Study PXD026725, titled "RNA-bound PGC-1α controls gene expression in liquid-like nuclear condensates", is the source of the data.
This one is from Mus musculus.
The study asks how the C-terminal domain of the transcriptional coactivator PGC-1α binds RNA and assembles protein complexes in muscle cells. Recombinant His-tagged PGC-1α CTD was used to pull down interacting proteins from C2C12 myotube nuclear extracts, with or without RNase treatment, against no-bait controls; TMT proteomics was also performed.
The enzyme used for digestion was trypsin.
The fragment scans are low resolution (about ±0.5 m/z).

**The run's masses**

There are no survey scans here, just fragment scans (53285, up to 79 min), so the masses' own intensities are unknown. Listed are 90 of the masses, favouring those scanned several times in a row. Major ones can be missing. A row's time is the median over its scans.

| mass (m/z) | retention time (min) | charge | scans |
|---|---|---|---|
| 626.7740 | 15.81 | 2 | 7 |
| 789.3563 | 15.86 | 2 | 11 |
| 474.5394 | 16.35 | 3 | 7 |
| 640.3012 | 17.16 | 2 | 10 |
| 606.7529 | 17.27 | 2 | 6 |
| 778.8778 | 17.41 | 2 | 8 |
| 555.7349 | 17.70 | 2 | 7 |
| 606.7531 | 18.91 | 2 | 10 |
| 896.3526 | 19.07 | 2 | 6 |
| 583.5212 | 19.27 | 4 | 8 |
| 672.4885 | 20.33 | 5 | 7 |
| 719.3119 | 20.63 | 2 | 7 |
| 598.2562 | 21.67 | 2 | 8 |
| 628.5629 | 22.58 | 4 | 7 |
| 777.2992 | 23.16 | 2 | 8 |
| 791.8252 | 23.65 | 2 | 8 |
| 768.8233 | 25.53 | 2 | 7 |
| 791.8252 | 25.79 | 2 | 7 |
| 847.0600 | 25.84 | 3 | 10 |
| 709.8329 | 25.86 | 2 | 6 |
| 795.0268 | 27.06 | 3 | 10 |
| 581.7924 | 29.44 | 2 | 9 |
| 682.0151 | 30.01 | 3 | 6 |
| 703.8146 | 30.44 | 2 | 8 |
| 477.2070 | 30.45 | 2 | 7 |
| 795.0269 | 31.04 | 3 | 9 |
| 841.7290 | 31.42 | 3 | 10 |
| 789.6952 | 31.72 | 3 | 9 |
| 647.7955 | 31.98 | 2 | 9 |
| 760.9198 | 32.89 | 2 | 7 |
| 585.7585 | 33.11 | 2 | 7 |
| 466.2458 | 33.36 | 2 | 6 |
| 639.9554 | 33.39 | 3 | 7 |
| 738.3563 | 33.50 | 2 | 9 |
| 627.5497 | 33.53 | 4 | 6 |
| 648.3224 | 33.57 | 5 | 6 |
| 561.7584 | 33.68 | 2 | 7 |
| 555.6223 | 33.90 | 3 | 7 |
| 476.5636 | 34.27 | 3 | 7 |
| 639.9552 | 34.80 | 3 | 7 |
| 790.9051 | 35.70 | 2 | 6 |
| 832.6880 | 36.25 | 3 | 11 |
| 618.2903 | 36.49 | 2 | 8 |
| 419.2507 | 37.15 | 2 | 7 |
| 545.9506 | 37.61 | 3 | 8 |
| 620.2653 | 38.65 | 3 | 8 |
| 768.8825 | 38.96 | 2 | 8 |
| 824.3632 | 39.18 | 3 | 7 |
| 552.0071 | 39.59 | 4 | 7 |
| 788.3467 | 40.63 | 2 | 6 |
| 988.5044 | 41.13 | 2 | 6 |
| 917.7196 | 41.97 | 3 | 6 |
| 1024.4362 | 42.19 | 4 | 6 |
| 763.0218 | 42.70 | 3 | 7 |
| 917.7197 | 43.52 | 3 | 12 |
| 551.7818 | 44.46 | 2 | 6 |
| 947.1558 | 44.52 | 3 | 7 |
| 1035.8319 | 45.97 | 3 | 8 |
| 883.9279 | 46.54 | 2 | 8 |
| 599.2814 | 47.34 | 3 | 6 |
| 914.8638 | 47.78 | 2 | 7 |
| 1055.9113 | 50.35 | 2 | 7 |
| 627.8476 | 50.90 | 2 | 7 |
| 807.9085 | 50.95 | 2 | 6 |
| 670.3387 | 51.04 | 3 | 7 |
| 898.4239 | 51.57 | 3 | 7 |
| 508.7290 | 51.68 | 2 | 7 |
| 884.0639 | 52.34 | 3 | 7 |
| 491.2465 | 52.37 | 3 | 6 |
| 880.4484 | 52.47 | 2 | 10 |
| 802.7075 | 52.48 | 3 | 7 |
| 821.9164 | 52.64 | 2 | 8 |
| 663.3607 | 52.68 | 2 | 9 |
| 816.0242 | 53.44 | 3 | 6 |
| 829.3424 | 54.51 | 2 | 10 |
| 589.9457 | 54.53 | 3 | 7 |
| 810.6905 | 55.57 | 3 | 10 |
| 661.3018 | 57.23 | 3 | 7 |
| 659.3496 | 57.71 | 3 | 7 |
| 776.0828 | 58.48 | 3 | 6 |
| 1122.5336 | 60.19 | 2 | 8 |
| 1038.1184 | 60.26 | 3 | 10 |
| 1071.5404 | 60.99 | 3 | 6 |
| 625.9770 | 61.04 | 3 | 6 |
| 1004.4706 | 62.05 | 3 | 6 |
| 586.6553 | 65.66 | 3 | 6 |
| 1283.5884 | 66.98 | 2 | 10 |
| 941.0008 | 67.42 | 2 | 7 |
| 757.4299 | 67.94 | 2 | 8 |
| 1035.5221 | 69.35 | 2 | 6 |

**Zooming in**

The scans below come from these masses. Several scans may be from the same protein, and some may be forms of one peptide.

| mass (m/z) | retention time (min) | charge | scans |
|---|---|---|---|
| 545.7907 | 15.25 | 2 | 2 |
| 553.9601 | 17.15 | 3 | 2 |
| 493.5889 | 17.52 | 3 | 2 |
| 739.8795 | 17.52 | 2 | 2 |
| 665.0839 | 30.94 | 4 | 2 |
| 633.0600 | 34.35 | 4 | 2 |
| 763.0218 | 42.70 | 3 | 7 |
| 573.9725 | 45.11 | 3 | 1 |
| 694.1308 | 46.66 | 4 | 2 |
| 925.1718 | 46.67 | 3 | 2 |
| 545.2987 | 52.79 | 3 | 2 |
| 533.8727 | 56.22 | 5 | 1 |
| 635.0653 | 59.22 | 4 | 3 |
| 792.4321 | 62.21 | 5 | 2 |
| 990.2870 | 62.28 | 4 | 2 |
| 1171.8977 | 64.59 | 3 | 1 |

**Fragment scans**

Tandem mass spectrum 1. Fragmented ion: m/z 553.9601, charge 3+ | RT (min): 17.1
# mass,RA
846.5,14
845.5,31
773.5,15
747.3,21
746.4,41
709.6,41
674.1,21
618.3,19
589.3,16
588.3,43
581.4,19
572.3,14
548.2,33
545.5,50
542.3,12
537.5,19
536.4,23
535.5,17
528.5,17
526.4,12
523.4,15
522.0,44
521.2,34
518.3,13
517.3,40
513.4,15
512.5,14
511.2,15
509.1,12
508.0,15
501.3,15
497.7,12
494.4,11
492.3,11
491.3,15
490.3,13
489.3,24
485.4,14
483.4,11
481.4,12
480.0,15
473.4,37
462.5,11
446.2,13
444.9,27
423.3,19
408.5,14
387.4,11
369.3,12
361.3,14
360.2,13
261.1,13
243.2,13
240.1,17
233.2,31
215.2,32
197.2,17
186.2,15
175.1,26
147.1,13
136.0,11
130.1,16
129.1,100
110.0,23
Annotation: 175.1: y(1) +R | 517.3: y(5) | 588.3: y(6) +A | 773.5: y(8) +GK | 387.4: y(8)++ | 581.4: y(12)++ | 674.1: y(14)++ +GK | 709.6: y(15)++ +A | 243.2: b(2) +EL | 215.2: a(2) | 473.4: y(10)++ or y(15)+++ | 572.3: b(12)++ or y(12)-H2O++ | 548.2: precursor-H2O+++ | 518.3: y(5) isotope | 589.3: y(6) isotope
Sequence: ELAGKESTAGKAGTSPR
Certainty: high
Protein: Junctional sarcoplasmic reticulum protein 1 (Jsrp1, Q3MI48)

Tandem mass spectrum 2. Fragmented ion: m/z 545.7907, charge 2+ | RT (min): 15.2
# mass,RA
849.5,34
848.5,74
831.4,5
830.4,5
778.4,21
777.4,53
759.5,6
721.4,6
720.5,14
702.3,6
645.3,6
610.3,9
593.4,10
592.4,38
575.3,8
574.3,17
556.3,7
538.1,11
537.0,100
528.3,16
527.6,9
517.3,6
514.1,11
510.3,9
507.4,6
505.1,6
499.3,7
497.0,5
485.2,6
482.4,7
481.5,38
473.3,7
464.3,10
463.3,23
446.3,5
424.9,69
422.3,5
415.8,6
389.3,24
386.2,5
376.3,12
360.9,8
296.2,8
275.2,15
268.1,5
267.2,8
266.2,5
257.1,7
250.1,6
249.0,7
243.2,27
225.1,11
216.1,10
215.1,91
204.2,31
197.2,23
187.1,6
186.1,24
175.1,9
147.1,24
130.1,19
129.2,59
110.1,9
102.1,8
Relative to scan 1, this peptide measures about 569.29 Da lighter. Recurring here: that scan's b(2). Moved by the same mass, divided by the ion's charge: that scan's y(8) to 204.2 (y(2) here), y(14)++ to 389.3 (y(8)++ here), y(15)++ to 424.9 (y(9)++ here).
Annotation: 147.1: y(1) +K | 204.2: y(2) +G | 275.2: y(3) +A | 376.3: y(4) +T | 463.3: y(5) +S | 592.4: y(6) +E | 720.5: y(7) +K | 360.9: y(7)++ | 777.4: y(8) +G | 389.3: y(8)++ | 848.5: y(9) +A | 424.9: y(9)++ | 481.5: y(10)++ +L | 243.2: b(2) +EL | 499.3: b(5) +AGK | 129.2: y(1)-H2O | 186.1: y(2)-H2O | 257.1: y(3)-H2O | 446.3: y(5)-NH3 | 574.3: y(6)-H2O | 759.5: y(8)-H2O | 830.4: y(9)-H2O | 225.1: b(2)-H2O | 296.2: b(3)-H2O | 102.1: a(1) | 215.1: a(2) | 537.0: precursor-H2O++ | 464.3: y(5) isotope | 593.4: y(6) isotope | 721.4: y(7) isotope | 778.4: y(8) isotope | 849.5: y(9) isotope
Sequence: ELAGKESTAGK
Certainty: high
Protein: Junctional sarcoplasmic reticulum protein 1 (Jsrp1, Q3MI48)

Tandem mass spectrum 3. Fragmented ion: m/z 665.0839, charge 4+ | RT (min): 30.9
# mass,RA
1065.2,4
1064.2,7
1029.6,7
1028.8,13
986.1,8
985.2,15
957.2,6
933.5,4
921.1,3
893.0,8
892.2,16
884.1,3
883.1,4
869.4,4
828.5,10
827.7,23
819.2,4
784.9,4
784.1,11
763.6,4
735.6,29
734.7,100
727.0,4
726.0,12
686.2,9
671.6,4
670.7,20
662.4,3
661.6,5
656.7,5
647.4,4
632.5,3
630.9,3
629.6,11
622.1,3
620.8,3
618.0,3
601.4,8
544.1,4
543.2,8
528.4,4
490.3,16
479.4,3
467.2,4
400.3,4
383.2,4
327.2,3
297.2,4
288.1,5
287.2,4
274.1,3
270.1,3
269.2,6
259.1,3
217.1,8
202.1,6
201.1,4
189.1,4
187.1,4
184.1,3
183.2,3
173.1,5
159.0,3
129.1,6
Annotation: 400.3: y(3) +PRK | 528.4: y(4) +K | 629.6: y(11)++ | 734.7: y(13)++ +PL | 490.3: y(13)+++ | 784.1: y(14)++ +V | 827.7: y(15)++ +S | 892.2: y(16)++ +E | 985.2: y(18)++ +GE | 1028.8: y(19)++ +S | 1064.2: y(20)++ +A | 202.1: b(3) +GGS | 129.1: y(1)-H2O | 184.1: b(3)-H2O | 297.2: b(4)-H2O | 686.2: y(19)+++ or y(12)++
Sequence: GGSISEASGEESVPLGDRGSQEKPRK
Certainty: high
Protein: Junctional sarcoplasmic reticulum protein 1 (Jsrp1, Q3MI48)

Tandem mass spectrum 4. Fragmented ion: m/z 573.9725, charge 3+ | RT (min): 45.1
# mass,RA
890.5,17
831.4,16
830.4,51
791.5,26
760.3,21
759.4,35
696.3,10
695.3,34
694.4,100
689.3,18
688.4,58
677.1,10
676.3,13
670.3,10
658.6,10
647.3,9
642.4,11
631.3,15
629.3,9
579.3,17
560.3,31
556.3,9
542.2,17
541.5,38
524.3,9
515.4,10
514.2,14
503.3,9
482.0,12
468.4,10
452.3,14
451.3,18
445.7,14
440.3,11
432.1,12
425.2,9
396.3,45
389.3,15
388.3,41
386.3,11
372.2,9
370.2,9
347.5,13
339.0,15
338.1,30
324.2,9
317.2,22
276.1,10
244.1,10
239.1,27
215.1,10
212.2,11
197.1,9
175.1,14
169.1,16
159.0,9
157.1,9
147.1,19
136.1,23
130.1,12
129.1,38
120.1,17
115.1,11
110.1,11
Annotation: 147.1: y(1) +K | 317.2: y(3) +GL | 388.3: y(4) +A | 503.3: y(5) +D | 560.3: y(6) +G | 631.3: y(7) +A | 688.4: y(8) +G | 759.4: y(9) +A | 830.4: y(10) +A | 239.1: b(2) +TH | 120.1: b(2)++ | 338.1: b(3) +V | 451.3: b(4) +L | 579.3: b(5) +Q | 694.4: b(6) +D | 396.3: b(7)++ +P | 890.5: b(8) +V | 445.7: b(8)++ | 129.1: y(1)-H2O | 676.3: b(6)-H2O | 110.1: immonium H | 389.3: y(4) isotope | 689.3: y(8) isotope | 695.3: b(6) isotope | 760.3: y(9) isotope | 831.4: y(10) isotope
Sequence: THVLQDPVAAGAGDAGLK
Certainty: high
Protein: Junctional sarcoplasmic reticulum protein 1 (Jsrp1, Q3MI48)

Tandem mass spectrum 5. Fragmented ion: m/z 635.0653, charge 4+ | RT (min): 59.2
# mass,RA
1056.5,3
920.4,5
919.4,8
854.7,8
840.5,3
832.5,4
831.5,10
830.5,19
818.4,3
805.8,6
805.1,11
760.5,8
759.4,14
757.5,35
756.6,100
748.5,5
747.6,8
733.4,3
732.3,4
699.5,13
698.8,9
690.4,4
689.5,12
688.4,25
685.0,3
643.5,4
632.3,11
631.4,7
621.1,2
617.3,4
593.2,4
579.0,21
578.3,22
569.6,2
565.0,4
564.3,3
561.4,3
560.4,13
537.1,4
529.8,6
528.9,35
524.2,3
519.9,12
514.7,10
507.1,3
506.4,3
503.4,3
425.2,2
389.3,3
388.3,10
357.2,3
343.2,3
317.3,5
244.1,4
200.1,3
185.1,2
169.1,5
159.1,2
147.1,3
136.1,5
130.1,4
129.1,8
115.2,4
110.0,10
Against scan 4, this peptide measures about 817.34 Da heavier. The peaks in common include that scan's y(3), y(4), y(5), y(6), y(7), y(8), y(9) and y(10). Shifted by that mass, divided by the ion's charge: that scan's b(2) to 1056.5 (b(9) here), b(2)++ to 528.9 (b(9)++ here), b(7)++ to 805.1 (b(14)++ here), b(8)++ to 854.7 (b(15)++ here).
Annotation: 147.1: y(1) +K | 317.3: y(3) +GL | 388.3: y(4) +A | 503.4: y(5) +D | 560.4: y(6) +G | 631.4: y(7) +A | 688.4: y(8) +G | 759.4: y(9) +A | 830.5: y(10) +A | 343.2: b(3) +RAD | 632.3: b(6) +SSD | 818.4: b(7) +W | 919.4: b(8) +T | 1056.5: b(9) +H | 528.9: b(9)++ | 578.3: b(10)++ +V | 698.8: b(12)++ +LQ | 756.6: b(13)++ +D | 805.1: b(14)++ +P | 854.7: b(15)++ +V | 519.9: b(9)-H2O++ | 747.6: b(13)-H2O++ | 200.1: a(2) | 110.0: immonium H | 159.1: immonium W | 389.3: y(4) isotope | 561.4: y(6) isotope | 689.5: y(8) isotope | 760.5: y(9) isotope | 831.5: y(10) isotope | 920.4: b(8) isotope
Sequence: RADSSDWTHVLQDPVAAGAGDAGLK
Certainty: high
Protein: Junctional sarcoplasmic reticulum protein 1 (Jsrp1, Q3MI48)

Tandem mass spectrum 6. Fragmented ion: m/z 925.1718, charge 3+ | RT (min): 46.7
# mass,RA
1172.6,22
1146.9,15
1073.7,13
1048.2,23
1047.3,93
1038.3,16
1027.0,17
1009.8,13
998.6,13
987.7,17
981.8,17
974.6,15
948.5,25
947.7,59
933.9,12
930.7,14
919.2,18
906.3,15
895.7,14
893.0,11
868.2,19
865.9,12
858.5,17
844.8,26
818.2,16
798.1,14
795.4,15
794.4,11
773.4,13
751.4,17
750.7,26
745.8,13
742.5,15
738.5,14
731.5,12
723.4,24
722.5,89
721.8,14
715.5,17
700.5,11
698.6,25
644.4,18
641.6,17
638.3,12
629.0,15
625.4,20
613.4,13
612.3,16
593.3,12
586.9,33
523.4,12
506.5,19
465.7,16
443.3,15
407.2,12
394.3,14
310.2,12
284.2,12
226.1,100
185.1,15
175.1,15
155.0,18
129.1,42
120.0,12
Annotation: 175.1: y(1) +R | 625.4: y(6) | 722.5: y(7) +P | 947.7: y(9) +PK | 1172.6: y(11) +PQ | 586.9: y(11)++ | 751.4: y(15)++ | 794.4: y(16)++ +S | 998.6: y(20)++ | 1047.3: y(21)++ +P | 698.6: y(21)+++ | 974.6: b(10) | 1027.0: b(21)++ | 930.7: y(9)-NH3 | 858.5: b(9)-NH3 or y(26)+++ | 723.4: y(7) isotope | 948.5: y(9) isotope
Sequence: EASPAPKPPVLVSPSGSPQPKPGPPQAR
Certainty: fairly high
Protein: Junctional sarcoplasmic reticulum protein 1 (Jsrp1, Q3MI48)

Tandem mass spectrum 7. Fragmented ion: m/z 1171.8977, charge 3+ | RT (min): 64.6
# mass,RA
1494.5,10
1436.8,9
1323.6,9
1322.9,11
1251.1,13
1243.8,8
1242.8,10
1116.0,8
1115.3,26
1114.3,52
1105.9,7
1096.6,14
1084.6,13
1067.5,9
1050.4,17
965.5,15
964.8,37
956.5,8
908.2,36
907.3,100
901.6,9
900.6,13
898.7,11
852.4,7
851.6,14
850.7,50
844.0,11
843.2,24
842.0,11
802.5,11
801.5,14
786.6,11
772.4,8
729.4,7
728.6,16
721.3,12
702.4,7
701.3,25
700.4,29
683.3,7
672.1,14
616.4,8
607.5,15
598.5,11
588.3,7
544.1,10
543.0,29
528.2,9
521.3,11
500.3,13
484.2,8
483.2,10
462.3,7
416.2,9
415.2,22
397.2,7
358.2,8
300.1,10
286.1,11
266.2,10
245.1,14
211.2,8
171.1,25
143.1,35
Annotation: 616.4: y(5) | 772.4: y(6) +R | 1084.6: y(10) | 543.0: y(10)++ | 607.5: y(11)++ +E | 672.1: y(12)++ +E | 728.6: y(13)++ +L | 850.7: y(15)++ +PF | 907.3: y(16)++ +L | 964.8: y(17)++ +D | 1114.3: y(20)++ +PSD | 1251.1: y(22)++ +C[+57.0215]L | 1322.9: y(24)++ +GS | 171.1: b(2) +GL | 300.1: b(3) +E | 415.2: b(4) +D | 528.2: b(5) +L | 700.4: b(7) +DG | 956.5: b(19)++ | 1067.5: y(10)-NH3 | 397.2: b(4)-H2O | 683.3: b(7)-NH3 | 143.1: a(2) | 500.3: a(5)
Sequence: GLEDLDGGLGSC[+57.0215]LPSDDLPFLEEPASGRRPESK
Certainty: high
Protein: a variant or close relative of Junctional sarcoplasmic reticulum protein 1 (Jsrp1, Q3MI48)

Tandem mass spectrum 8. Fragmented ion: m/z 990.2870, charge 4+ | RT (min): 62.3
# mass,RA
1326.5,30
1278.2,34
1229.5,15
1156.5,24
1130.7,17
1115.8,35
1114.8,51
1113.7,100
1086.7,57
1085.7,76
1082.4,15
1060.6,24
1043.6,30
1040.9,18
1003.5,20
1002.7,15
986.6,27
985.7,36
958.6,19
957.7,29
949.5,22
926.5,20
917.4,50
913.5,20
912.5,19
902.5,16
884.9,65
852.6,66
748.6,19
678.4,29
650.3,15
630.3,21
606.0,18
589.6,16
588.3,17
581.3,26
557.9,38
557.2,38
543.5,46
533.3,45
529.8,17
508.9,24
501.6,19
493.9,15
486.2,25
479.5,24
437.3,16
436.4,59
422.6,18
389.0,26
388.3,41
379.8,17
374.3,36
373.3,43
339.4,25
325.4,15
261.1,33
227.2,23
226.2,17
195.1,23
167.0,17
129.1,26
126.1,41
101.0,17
Annotation: 261.1: y(2) +NK | 374.3: y(3) +L | 588.3: y(5) +LT | 1043.6: y(9) | 1229.5: y(22)++ | 1326.5: y(24)++ +PP | 884.9: y(24)+++ | 949.5: y(26)+++ +PP | 581.3: b(5) | 678.4: b(6) +P | 388.3: b(7)++ +P | 985.7: b(9) +PL | 1113.7: b(10) +Q | 606.0: b(11)++ +P | 1002.7: y(18)-H2O++ | 957.7: a(9) | 129.1: a(1) or y(1)-H2O | 986.6: b(9) isotope | 1114.8: b(10) isotope
Sequence: RKPQAPPPLQPPPPPLQPPPRTPSDDLPWGDLTLNK
Certainty: fairly high
Protein: Junctional sarcoplasmic reticulum protein 1 (Jsrp1, Q3MI48)

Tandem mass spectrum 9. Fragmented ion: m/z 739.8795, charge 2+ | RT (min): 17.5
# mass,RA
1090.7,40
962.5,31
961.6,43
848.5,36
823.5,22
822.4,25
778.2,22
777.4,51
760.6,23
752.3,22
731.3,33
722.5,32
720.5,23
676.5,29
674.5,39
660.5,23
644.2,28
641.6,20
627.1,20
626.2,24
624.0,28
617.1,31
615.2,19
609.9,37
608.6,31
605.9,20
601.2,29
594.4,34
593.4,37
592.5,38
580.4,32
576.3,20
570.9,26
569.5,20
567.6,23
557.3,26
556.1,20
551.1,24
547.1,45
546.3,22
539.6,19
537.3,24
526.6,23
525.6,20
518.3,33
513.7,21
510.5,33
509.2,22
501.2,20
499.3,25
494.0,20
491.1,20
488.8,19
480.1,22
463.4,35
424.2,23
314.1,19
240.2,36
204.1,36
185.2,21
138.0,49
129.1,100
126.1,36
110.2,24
Against scan 2, the neutral mass is about 388.18 Da heavier. The peaks in common include that scan's y(2), y(5), y(6), y(7), y(8) and y(9).
Annotation: 204.1: y(2) +GK | 463.4: y(5) +STA | 592.5: y(6) +E | 720.5: y(7) +K | 777.4: y(8) +G | 848.5: y(9) +A | 961.6: y(10) +L | 1090.7: y(11) +E | 609.9: y(12)++ +K | 674.5: y(13)++ +E | 518.3: b(4) | 129.1: y(1)-H2O | 501.2: b(4)-NH3 | 731.3: precursor-H2O++ | 778.2: y(8) isotope | 962.5: y(10) isotope
Sequence: MEKELAGKESTAGK
Certainty: high
Protein: Junctional sarcoplasmic reticulum protein 1 (Jsrp1, Q3MI48)

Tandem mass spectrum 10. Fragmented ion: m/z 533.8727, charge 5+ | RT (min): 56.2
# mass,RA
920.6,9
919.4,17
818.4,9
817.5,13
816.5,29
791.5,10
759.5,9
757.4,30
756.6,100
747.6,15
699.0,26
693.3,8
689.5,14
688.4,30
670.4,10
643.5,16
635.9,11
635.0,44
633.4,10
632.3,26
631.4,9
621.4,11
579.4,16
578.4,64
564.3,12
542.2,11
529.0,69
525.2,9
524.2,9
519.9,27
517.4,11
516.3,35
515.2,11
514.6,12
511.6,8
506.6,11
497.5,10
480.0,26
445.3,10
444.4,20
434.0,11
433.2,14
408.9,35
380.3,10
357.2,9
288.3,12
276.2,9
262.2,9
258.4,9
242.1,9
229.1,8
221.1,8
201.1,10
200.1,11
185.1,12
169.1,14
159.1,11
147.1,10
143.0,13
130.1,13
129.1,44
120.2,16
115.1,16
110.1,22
Against scan 5, the neutral mass is about 128.10 Da heavier. Recurring here: that scan's b(6), b(8), b(9)++, b(12)++, b(13)++ and y(1). Shifted by that mass: that scan's y(3) to 445.3 (y(4) here), y(4) to 516.3 (y(5) here), y(5) to 631.4 (y(6) here), y(6) to 688.4 (y(7) here), y(7) to 759.5 (y(8) here).
Annotation: 147.1: y(1) +K | 445.3: y(4) +GLK | 516.3: y(5) +A | 631.4: y(6) +D | 688.4: y(7) +G | 759.5: y(8) +A | 816.5: y(9) +G | 408.9: y(9)++ | 444.4: y(10)++ +A | 480.0: y(11)++ +A | 632.3: b(6) | 919.4: b(8) +WT | 529.0: b(9)++ +H | 635.0: b(11)++ +VL | 699.0: b(12)++ +Q | 756.6: b(13)++ +D | 670.4: y(7)-H2O | 200.1: a(2) | 129.1: a(1) or y(1)-H2O | 110.1: immonium H | 159.1: immonium W | 517.4: y(5) isotope | 633.4: b(6) isotope | 689.5: y(7) isotope | 817.5: y(9) isotope
Sequence: RADSSDWTHVLQDPVAAGAGDAGLKK
Certainty: high
Protein: Junctional sarcoplasmic reticulum protein 1 (Jsrp1, Q3MI48)

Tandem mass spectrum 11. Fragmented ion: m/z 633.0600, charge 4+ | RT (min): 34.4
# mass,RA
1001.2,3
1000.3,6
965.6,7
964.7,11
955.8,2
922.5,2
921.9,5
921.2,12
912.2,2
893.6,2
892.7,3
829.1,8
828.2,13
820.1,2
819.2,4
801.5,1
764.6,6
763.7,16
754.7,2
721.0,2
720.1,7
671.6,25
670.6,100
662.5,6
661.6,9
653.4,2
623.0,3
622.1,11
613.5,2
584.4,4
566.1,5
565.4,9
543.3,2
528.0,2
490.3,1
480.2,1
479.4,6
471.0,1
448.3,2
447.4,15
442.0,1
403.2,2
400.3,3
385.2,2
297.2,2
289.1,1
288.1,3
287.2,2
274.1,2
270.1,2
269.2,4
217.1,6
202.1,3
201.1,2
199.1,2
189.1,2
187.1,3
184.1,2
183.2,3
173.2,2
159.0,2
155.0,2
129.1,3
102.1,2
Compared with scan 3, the neutral mass is about 128.10 Da lighter. The peaks in common include that scan's b(3). Moved by the same mass, divided by the ion's charge: that scan's y(4) to 400.3 (y(3) here), y(11)++ to 565.4 (y(10)++ here), y(13)++ to 670.6 (y(12)++ here), y(13)+++ to 447.4 (y(12)+++ here), y(14)++ to 720.1 (y(13)++ here).
Annotation: 400.3: y(3) +KPR | 479.4: y(8)++ | 565.4: y(10)++ +GD | 622.1: y(11)++ +L | 670.6: y(12)++ +P | 447.4: y(12)+++ | 720.1: y(13)++ +V | 763.7: y(14)++ +S | 828.2: y(15)++ +E | 892.7: y(16)++ +E | 921.2: y(17)++ +G | 964.7: y(18)++ +S | 1000.3: y(19)++ +A | 202.1: b(3) +GGS | 297.2: b(4)-H2O
Sequence: GGSISEASGEESVPLGDRGSQEKPR
Certainty: high
Protein: Junctional sarcoplasmic reticulum protein 1 (Jsrp1, Q3MI48)

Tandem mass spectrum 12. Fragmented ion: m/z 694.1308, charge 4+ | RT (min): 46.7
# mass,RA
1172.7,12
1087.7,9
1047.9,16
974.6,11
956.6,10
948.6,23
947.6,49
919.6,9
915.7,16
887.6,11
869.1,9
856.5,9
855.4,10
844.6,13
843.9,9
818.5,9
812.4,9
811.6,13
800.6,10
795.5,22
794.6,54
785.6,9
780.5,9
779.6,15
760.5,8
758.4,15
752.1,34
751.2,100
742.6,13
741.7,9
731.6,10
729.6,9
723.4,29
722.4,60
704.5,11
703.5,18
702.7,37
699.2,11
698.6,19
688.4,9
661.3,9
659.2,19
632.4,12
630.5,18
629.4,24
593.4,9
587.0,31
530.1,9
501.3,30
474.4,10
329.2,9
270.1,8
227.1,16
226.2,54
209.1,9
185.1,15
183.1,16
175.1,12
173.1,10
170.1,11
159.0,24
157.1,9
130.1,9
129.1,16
Same neutral mass as scan 6, at another charge and at about the same time. The peaks in common include that scan's y(1), y(7), y(9), y(11), y(11)++, y(15)++, y(16)++ and y(21)+++.
Annotation: 175.1: y(1) +R | 722.4: y(7) | 947.6: y(9) +PK | 474.4: y(9)++ | 1172.7: y(11) +PQ | 587.0: y(11)++ | 702.7: y(14)++ +SGS | 751.2: y(15)++ +P | 501.3: y(15)+++ | 794.6: y(16)++ +S | 530.1: y(16)+++ | 843.9: y(17)++ +V | 698.6: y(21)+++ | 974.6: b(10) | 1087.7: b(11) +L | 729.6: b(15)++ | 758.4: b(16)++ +G | 157.1: y(1)-H2O | 183.1: b(2)-H2O | 270.1: b(3)-H2O | 760.5: b(8)-H2O | 956.6: b(10)-H2O | 173.1: a(2) | 723.4: y(7) isotope | 948.6: y(9) isotope
Sequence: EASPAPKPPVLVSPSGSPQPKPGPPQAR
Certainty: fairly high
Protein: Junctional sarcoplasmic reticulum protein 1 (Jsrp1, Q3MI48)

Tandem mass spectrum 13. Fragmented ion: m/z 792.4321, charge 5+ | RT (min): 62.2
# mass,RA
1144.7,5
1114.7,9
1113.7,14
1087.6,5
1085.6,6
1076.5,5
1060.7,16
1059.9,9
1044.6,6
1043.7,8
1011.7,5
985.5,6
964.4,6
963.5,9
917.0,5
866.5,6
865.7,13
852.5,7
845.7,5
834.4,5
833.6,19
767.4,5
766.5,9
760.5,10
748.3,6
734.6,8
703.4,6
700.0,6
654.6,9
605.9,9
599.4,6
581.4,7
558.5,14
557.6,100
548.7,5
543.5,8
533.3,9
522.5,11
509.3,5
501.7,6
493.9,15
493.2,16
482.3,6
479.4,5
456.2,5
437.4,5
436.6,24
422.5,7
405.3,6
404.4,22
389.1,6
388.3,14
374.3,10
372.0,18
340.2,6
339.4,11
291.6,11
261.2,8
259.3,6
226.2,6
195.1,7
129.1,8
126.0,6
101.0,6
The same neutral mass as scan 8, in a different charge state and at about the same time. Shared peaks include that scan's b(5), b(7)++, b(9), b(10), b(11)++, y(2), y(3) and y(9).
Annotation: 261.2: y(2) +NK | 374.3: y(3) +L | 703.4: y(6) +DLT | 760.5: y(7) +G | 1043.7: y(9) +PW | 522.5: y(9)++ | 1011.7: y(18)++ | 1059.9: y(19)++ +P | 581.4: b(5) | 388.3: b(7)++ +PP | 985.5: b(9) +PL | 1113.7: b(10) +Q | 557.6: b(10)++ | 605.9: b(11)++ +P | 654.6: b(12)++ +P | 493.2: b(9)++ or b(4)-NH3 | 1044.6: y(9) isotope | 1114.7: b(10) isotope
Sequence: RKPQAPPPLQPPPPPLQPPPRTPSDDLPWGDLTLNK
Certainty: high
Protein: Junctional sarcoplasmic reticulum protein 1 (Jsrp1, Q3MI48)

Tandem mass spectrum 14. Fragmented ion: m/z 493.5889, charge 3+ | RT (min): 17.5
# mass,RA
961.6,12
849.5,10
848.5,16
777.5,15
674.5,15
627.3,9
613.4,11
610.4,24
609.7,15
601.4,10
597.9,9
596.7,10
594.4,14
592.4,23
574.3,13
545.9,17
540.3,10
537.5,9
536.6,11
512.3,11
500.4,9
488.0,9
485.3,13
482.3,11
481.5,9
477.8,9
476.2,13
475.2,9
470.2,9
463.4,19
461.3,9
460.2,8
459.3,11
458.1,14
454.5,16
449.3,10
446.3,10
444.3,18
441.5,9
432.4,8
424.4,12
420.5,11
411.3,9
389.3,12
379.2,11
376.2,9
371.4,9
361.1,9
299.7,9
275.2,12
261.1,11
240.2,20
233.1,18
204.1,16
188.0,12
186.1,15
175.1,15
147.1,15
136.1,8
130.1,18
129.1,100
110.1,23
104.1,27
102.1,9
The same neutral mass as scan 9, in a different charge state and at about the same time. The peaks in common include that scan's y(2), y(5), y(6), y(8), y(9), y(10) and y(13)++.
Annotation: 147.1: y(1) +K | 204.1: y(2) +G | 275.2: y(3) +A | 376.2: y(4) +T | 463.4: y(5) +S | 592.4: y(6) +E | 777.5: y(8) +GK | 848.5: y(9) +A | 961.6: y(10) +L | 481.5: y(10)++ | 545.9: y(11)++ +E | 674.5: y(13)++ +EK | 261.1: b(2) +ME | 129.1: y(1)-H2O | 446.3: y(5)-NH3 | 574.3: y(6)-H2O | 233.1: a(2) | 389.3: b(3) or y(8)++ | 104.1: immonium M | 849.5: y(9) isotope
Sequence: MEKELAGKESTAGK
Certainty: high
Protein: Junctional sarcoplasmic reticulum protein 1 (Jsrp1, Q3MI48)

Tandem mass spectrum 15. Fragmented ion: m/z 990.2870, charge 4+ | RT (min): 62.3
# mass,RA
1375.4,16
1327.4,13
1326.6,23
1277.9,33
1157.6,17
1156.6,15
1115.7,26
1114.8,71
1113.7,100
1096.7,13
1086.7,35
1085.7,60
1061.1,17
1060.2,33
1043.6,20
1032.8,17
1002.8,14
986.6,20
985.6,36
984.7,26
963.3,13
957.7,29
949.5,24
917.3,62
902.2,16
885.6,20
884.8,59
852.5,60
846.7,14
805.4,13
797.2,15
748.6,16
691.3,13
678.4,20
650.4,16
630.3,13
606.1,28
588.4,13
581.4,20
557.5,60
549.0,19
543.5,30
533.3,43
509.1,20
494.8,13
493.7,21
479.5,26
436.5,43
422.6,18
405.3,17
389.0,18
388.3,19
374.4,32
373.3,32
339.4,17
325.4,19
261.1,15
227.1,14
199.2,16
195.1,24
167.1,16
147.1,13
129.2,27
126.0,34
The same precursor as scan 8 and at about the same time. The peaks in common include scan 8's b(11)++, y(2), y(3), y(5), y(9), y(24)++, y(24)+++ and y(26)+++.
Annotation: 147.1: y(1) +K | 261.1: y(2) +N | 374.4: y(3) +L | 588.4: y(5) +LT | 1043.6: y(9) | 1156.6: y(10) +L | 963.3: y(17)++ | 1060.2: y(19)++ +PP | 1277.9: y(23)++ | 852.5: y(23)+++ | 1326.6: y(24)++ +P | 884.8: y(24)+++ | 949.5: y(26)+++ +PP | 581.4: b(5) | 678.4: b(6) +P | 388.3: b(7)++ +P | 985.6: b(9) +PL | 1113.7: b(10) +Q | 557.5: b(10)++ | 606.1: b(11)++ +P | 1096.7: b(10)-NH3 | 957.7: a(9) | 129.2: a(1) or y(1)-H2O | 986.6: b(9) isotope | 1114.8: b(10) isotope
Sequence: RKPQAPPPLQPPPPPLQPPPRTPSDDLPWGDLTLNK
Certainty: high
Protein: Junctional sarcoplasmic reticulum protein 1 (Jsrp1, Q3MI48)

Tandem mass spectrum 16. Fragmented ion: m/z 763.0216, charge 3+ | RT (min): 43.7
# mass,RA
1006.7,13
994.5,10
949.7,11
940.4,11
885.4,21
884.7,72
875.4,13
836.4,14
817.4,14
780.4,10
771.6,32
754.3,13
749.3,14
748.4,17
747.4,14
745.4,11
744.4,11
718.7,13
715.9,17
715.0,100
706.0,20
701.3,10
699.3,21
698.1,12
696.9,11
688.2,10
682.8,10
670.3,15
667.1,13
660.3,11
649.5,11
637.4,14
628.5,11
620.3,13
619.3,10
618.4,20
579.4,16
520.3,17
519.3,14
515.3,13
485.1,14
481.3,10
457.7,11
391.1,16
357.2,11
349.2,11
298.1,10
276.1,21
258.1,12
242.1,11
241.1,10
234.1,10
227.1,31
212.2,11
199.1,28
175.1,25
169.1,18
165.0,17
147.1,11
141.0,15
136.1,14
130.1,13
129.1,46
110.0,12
Annotation: 175.1: y(1) +R | 660.3: y(5) | 715.0: y(13)++ | 771.6: y(14)++ +L | 884.7: y(16)++ +PE | 1006.7: y(18)++ +DE | 276.1: b(2) +M[+15.9949]Q | 391.1: b(3) +D | 520.3: b(4) +E | 699.3: b(13)++ | 258.1: b(2)-H2O
Sequence: M[+15.9949]QDEPELPGSPEATETRVER
Certainty: high
Protein: Junctional sarcoplasmic reticulum protein 1 (Jsrp1, Q3MI48)

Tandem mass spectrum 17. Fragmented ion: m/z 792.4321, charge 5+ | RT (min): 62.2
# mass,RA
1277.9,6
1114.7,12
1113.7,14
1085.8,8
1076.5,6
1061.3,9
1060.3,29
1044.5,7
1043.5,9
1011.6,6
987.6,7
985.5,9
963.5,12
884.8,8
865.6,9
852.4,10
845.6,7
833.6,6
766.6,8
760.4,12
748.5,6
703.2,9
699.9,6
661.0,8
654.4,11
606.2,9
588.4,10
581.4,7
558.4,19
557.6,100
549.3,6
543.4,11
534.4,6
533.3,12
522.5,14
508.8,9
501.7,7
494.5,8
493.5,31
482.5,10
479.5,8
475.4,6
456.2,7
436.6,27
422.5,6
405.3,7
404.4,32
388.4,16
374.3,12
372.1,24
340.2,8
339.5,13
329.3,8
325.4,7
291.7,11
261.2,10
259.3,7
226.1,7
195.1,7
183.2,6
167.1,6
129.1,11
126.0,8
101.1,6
Same precursor as scan 13 and at about the same time. The peaks in common include that scan's b(12)++, y(2), y(3), y(7), y(9), y(9)++, y(18)++ and y(19)++.
Annotation: 261.2: y(2) +NK | 374.3: y(3) +L | 475.4: y(4) +T | 588.4: y(5) +L | 760.4: y(7) +GD | 1043.5: y(9) +PW | 522.5: y(9)++ | 963.5: y(17)++ | 1011.6: y(18)++ +P | 1060.3: y(19)++ +P | 884.8: y(24)+++ | 581.4: b(5) | 340.2: b(6)++ +P | 388.4: b(7)++ +P | 985.5: b(9) +PL | 493.5: b(9)++ | 1113.7: b(10) +Q | 557.6: b(10)++ | 606.2: b(11)++ +P | 404.4: b(11)+++ | 654.4: b(12)++ +P | 703.2: b(13)++ +P | 129.1: a(1) or y(1)-H2O | 852.4: y(23)+++ or b(24)-H2O+++ | 1044.5: y(9) isotope | 1114.7: b(10) isotope
Sequence: RKPQAPPPLQPPPPPLQPPPRTPSDDLPWGDLTLNK
Certainty: high
Protein: Junctional sarcoplasmic reticulum protein 1 (Jsrp1, Q3MI48)

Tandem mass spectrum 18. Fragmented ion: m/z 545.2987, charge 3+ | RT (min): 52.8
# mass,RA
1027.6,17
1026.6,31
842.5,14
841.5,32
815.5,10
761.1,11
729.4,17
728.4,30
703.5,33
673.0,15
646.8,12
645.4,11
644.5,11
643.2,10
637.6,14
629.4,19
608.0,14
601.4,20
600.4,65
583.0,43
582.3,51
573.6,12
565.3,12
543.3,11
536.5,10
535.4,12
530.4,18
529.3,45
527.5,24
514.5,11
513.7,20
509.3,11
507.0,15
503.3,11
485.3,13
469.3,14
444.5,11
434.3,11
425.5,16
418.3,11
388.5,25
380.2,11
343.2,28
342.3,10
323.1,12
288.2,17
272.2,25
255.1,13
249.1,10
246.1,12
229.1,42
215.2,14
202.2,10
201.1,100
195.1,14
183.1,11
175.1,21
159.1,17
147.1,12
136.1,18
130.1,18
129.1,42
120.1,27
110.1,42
Annotation: 175.1: y(1) +R | 272.2: y(2) +P | 343.2: y(3) +A | 529.3: y(4) +W | 600.4: y(5) +A | 728.4: y(6) +Q | 841.5: y(7) +L | 485.3: y(8)++ +K | 1026.6: y(9) +G | 703.5: y(12)++ +LEH | 229.1: b(2) +DL | 342.3: b(3) +L | 673.0: b(12)-H2O++ | 201.1: a(2) | 582.3: y(10)++ or y(5)-H2O | 646.8: y(11)++ or b(11)++ | 110.1: immonium H | 159.1: immonium W | 530.4: y(4) isotope | 601.4: y(5) isotope | 729.4: y(6) isotope | 842.5: y(7) isotope | 1027.6: y(9) isotope
Sequence: DLLEHGKLQAWAPR
Certainty: high
Protein: Junctional sarcoplasmic reticulum protein 1 (Jsrp1, Q3MI48)

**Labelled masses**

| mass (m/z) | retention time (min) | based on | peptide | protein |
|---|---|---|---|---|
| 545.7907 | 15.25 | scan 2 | ELAGKESTAGK | Jsrp1 |
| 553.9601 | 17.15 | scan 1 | ELAGKESTAGKAGTSPR | Jsrp1 |
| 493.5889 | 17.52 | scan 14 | MEKELAGKESTAGK | Jsrp1 |
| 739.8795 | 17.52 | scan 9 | MEKELAGKESTAGK | Jsrp1 |
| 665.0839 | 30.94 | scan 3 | GGSISEASGEESVPLGDRGSQEKPRK | Jsrp1 |
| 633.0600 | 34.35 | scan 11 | GGSISEASGEESVPLGDRGSQEKPR | Jsrp1 |
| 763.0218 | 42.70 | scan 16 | M[+15.9949]QDEPELPGSPEATETRVER | Jsrp1 |
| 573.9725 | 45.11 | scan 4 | THVLQDPVAAGAGDAGLK | Jsrp1 |
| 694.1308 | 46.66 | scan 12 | EASPAPKPPVLVSPSGSPQPKPGPPQAR | Jsrp1 |
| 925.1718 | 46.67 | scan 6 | EASPAPKPPVLVSPSGSPQPKPGPPQAR | Jsrp1 |
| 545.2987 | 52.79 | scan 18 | DLLEHGKLQAWAPR | Jsrp1 |
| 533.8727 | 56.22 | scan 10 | RADSSDWTHVLQDPVAAGAGDAGLKK | Jsrp1 |
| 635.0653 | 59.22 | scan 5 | RADSSDWTHVLQDPVAAGAGDAGLK | Jsrp1 |
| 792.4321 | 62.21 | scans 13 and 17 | RKPQAPPPLQPPPPPLQPPPRTPSDDLPWGDLTLNK | Jsrp1 |
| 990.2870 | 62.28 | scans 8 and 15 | RKPQAPPPLQPPPPPLQPPPRTPSDDLPWGDLTLNK | Jsrp1 |
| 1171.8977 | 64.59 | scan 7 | GLEDLDGGLGSC[+57.0215]LPSDDLPFLEEPASGRRPESK | a variant or close relative of Jsrp1 |

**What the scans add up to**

- Scans 1, 2, 3, 4, 5, 6, 7, 8, 9, 10, 11, 12, 13, 14, 15, 16, 17 and 18: 13 peptides of Junctional sarcoplasmic reticulum protein 1 (Jsrp1, Q3MI48) or of its close relatives.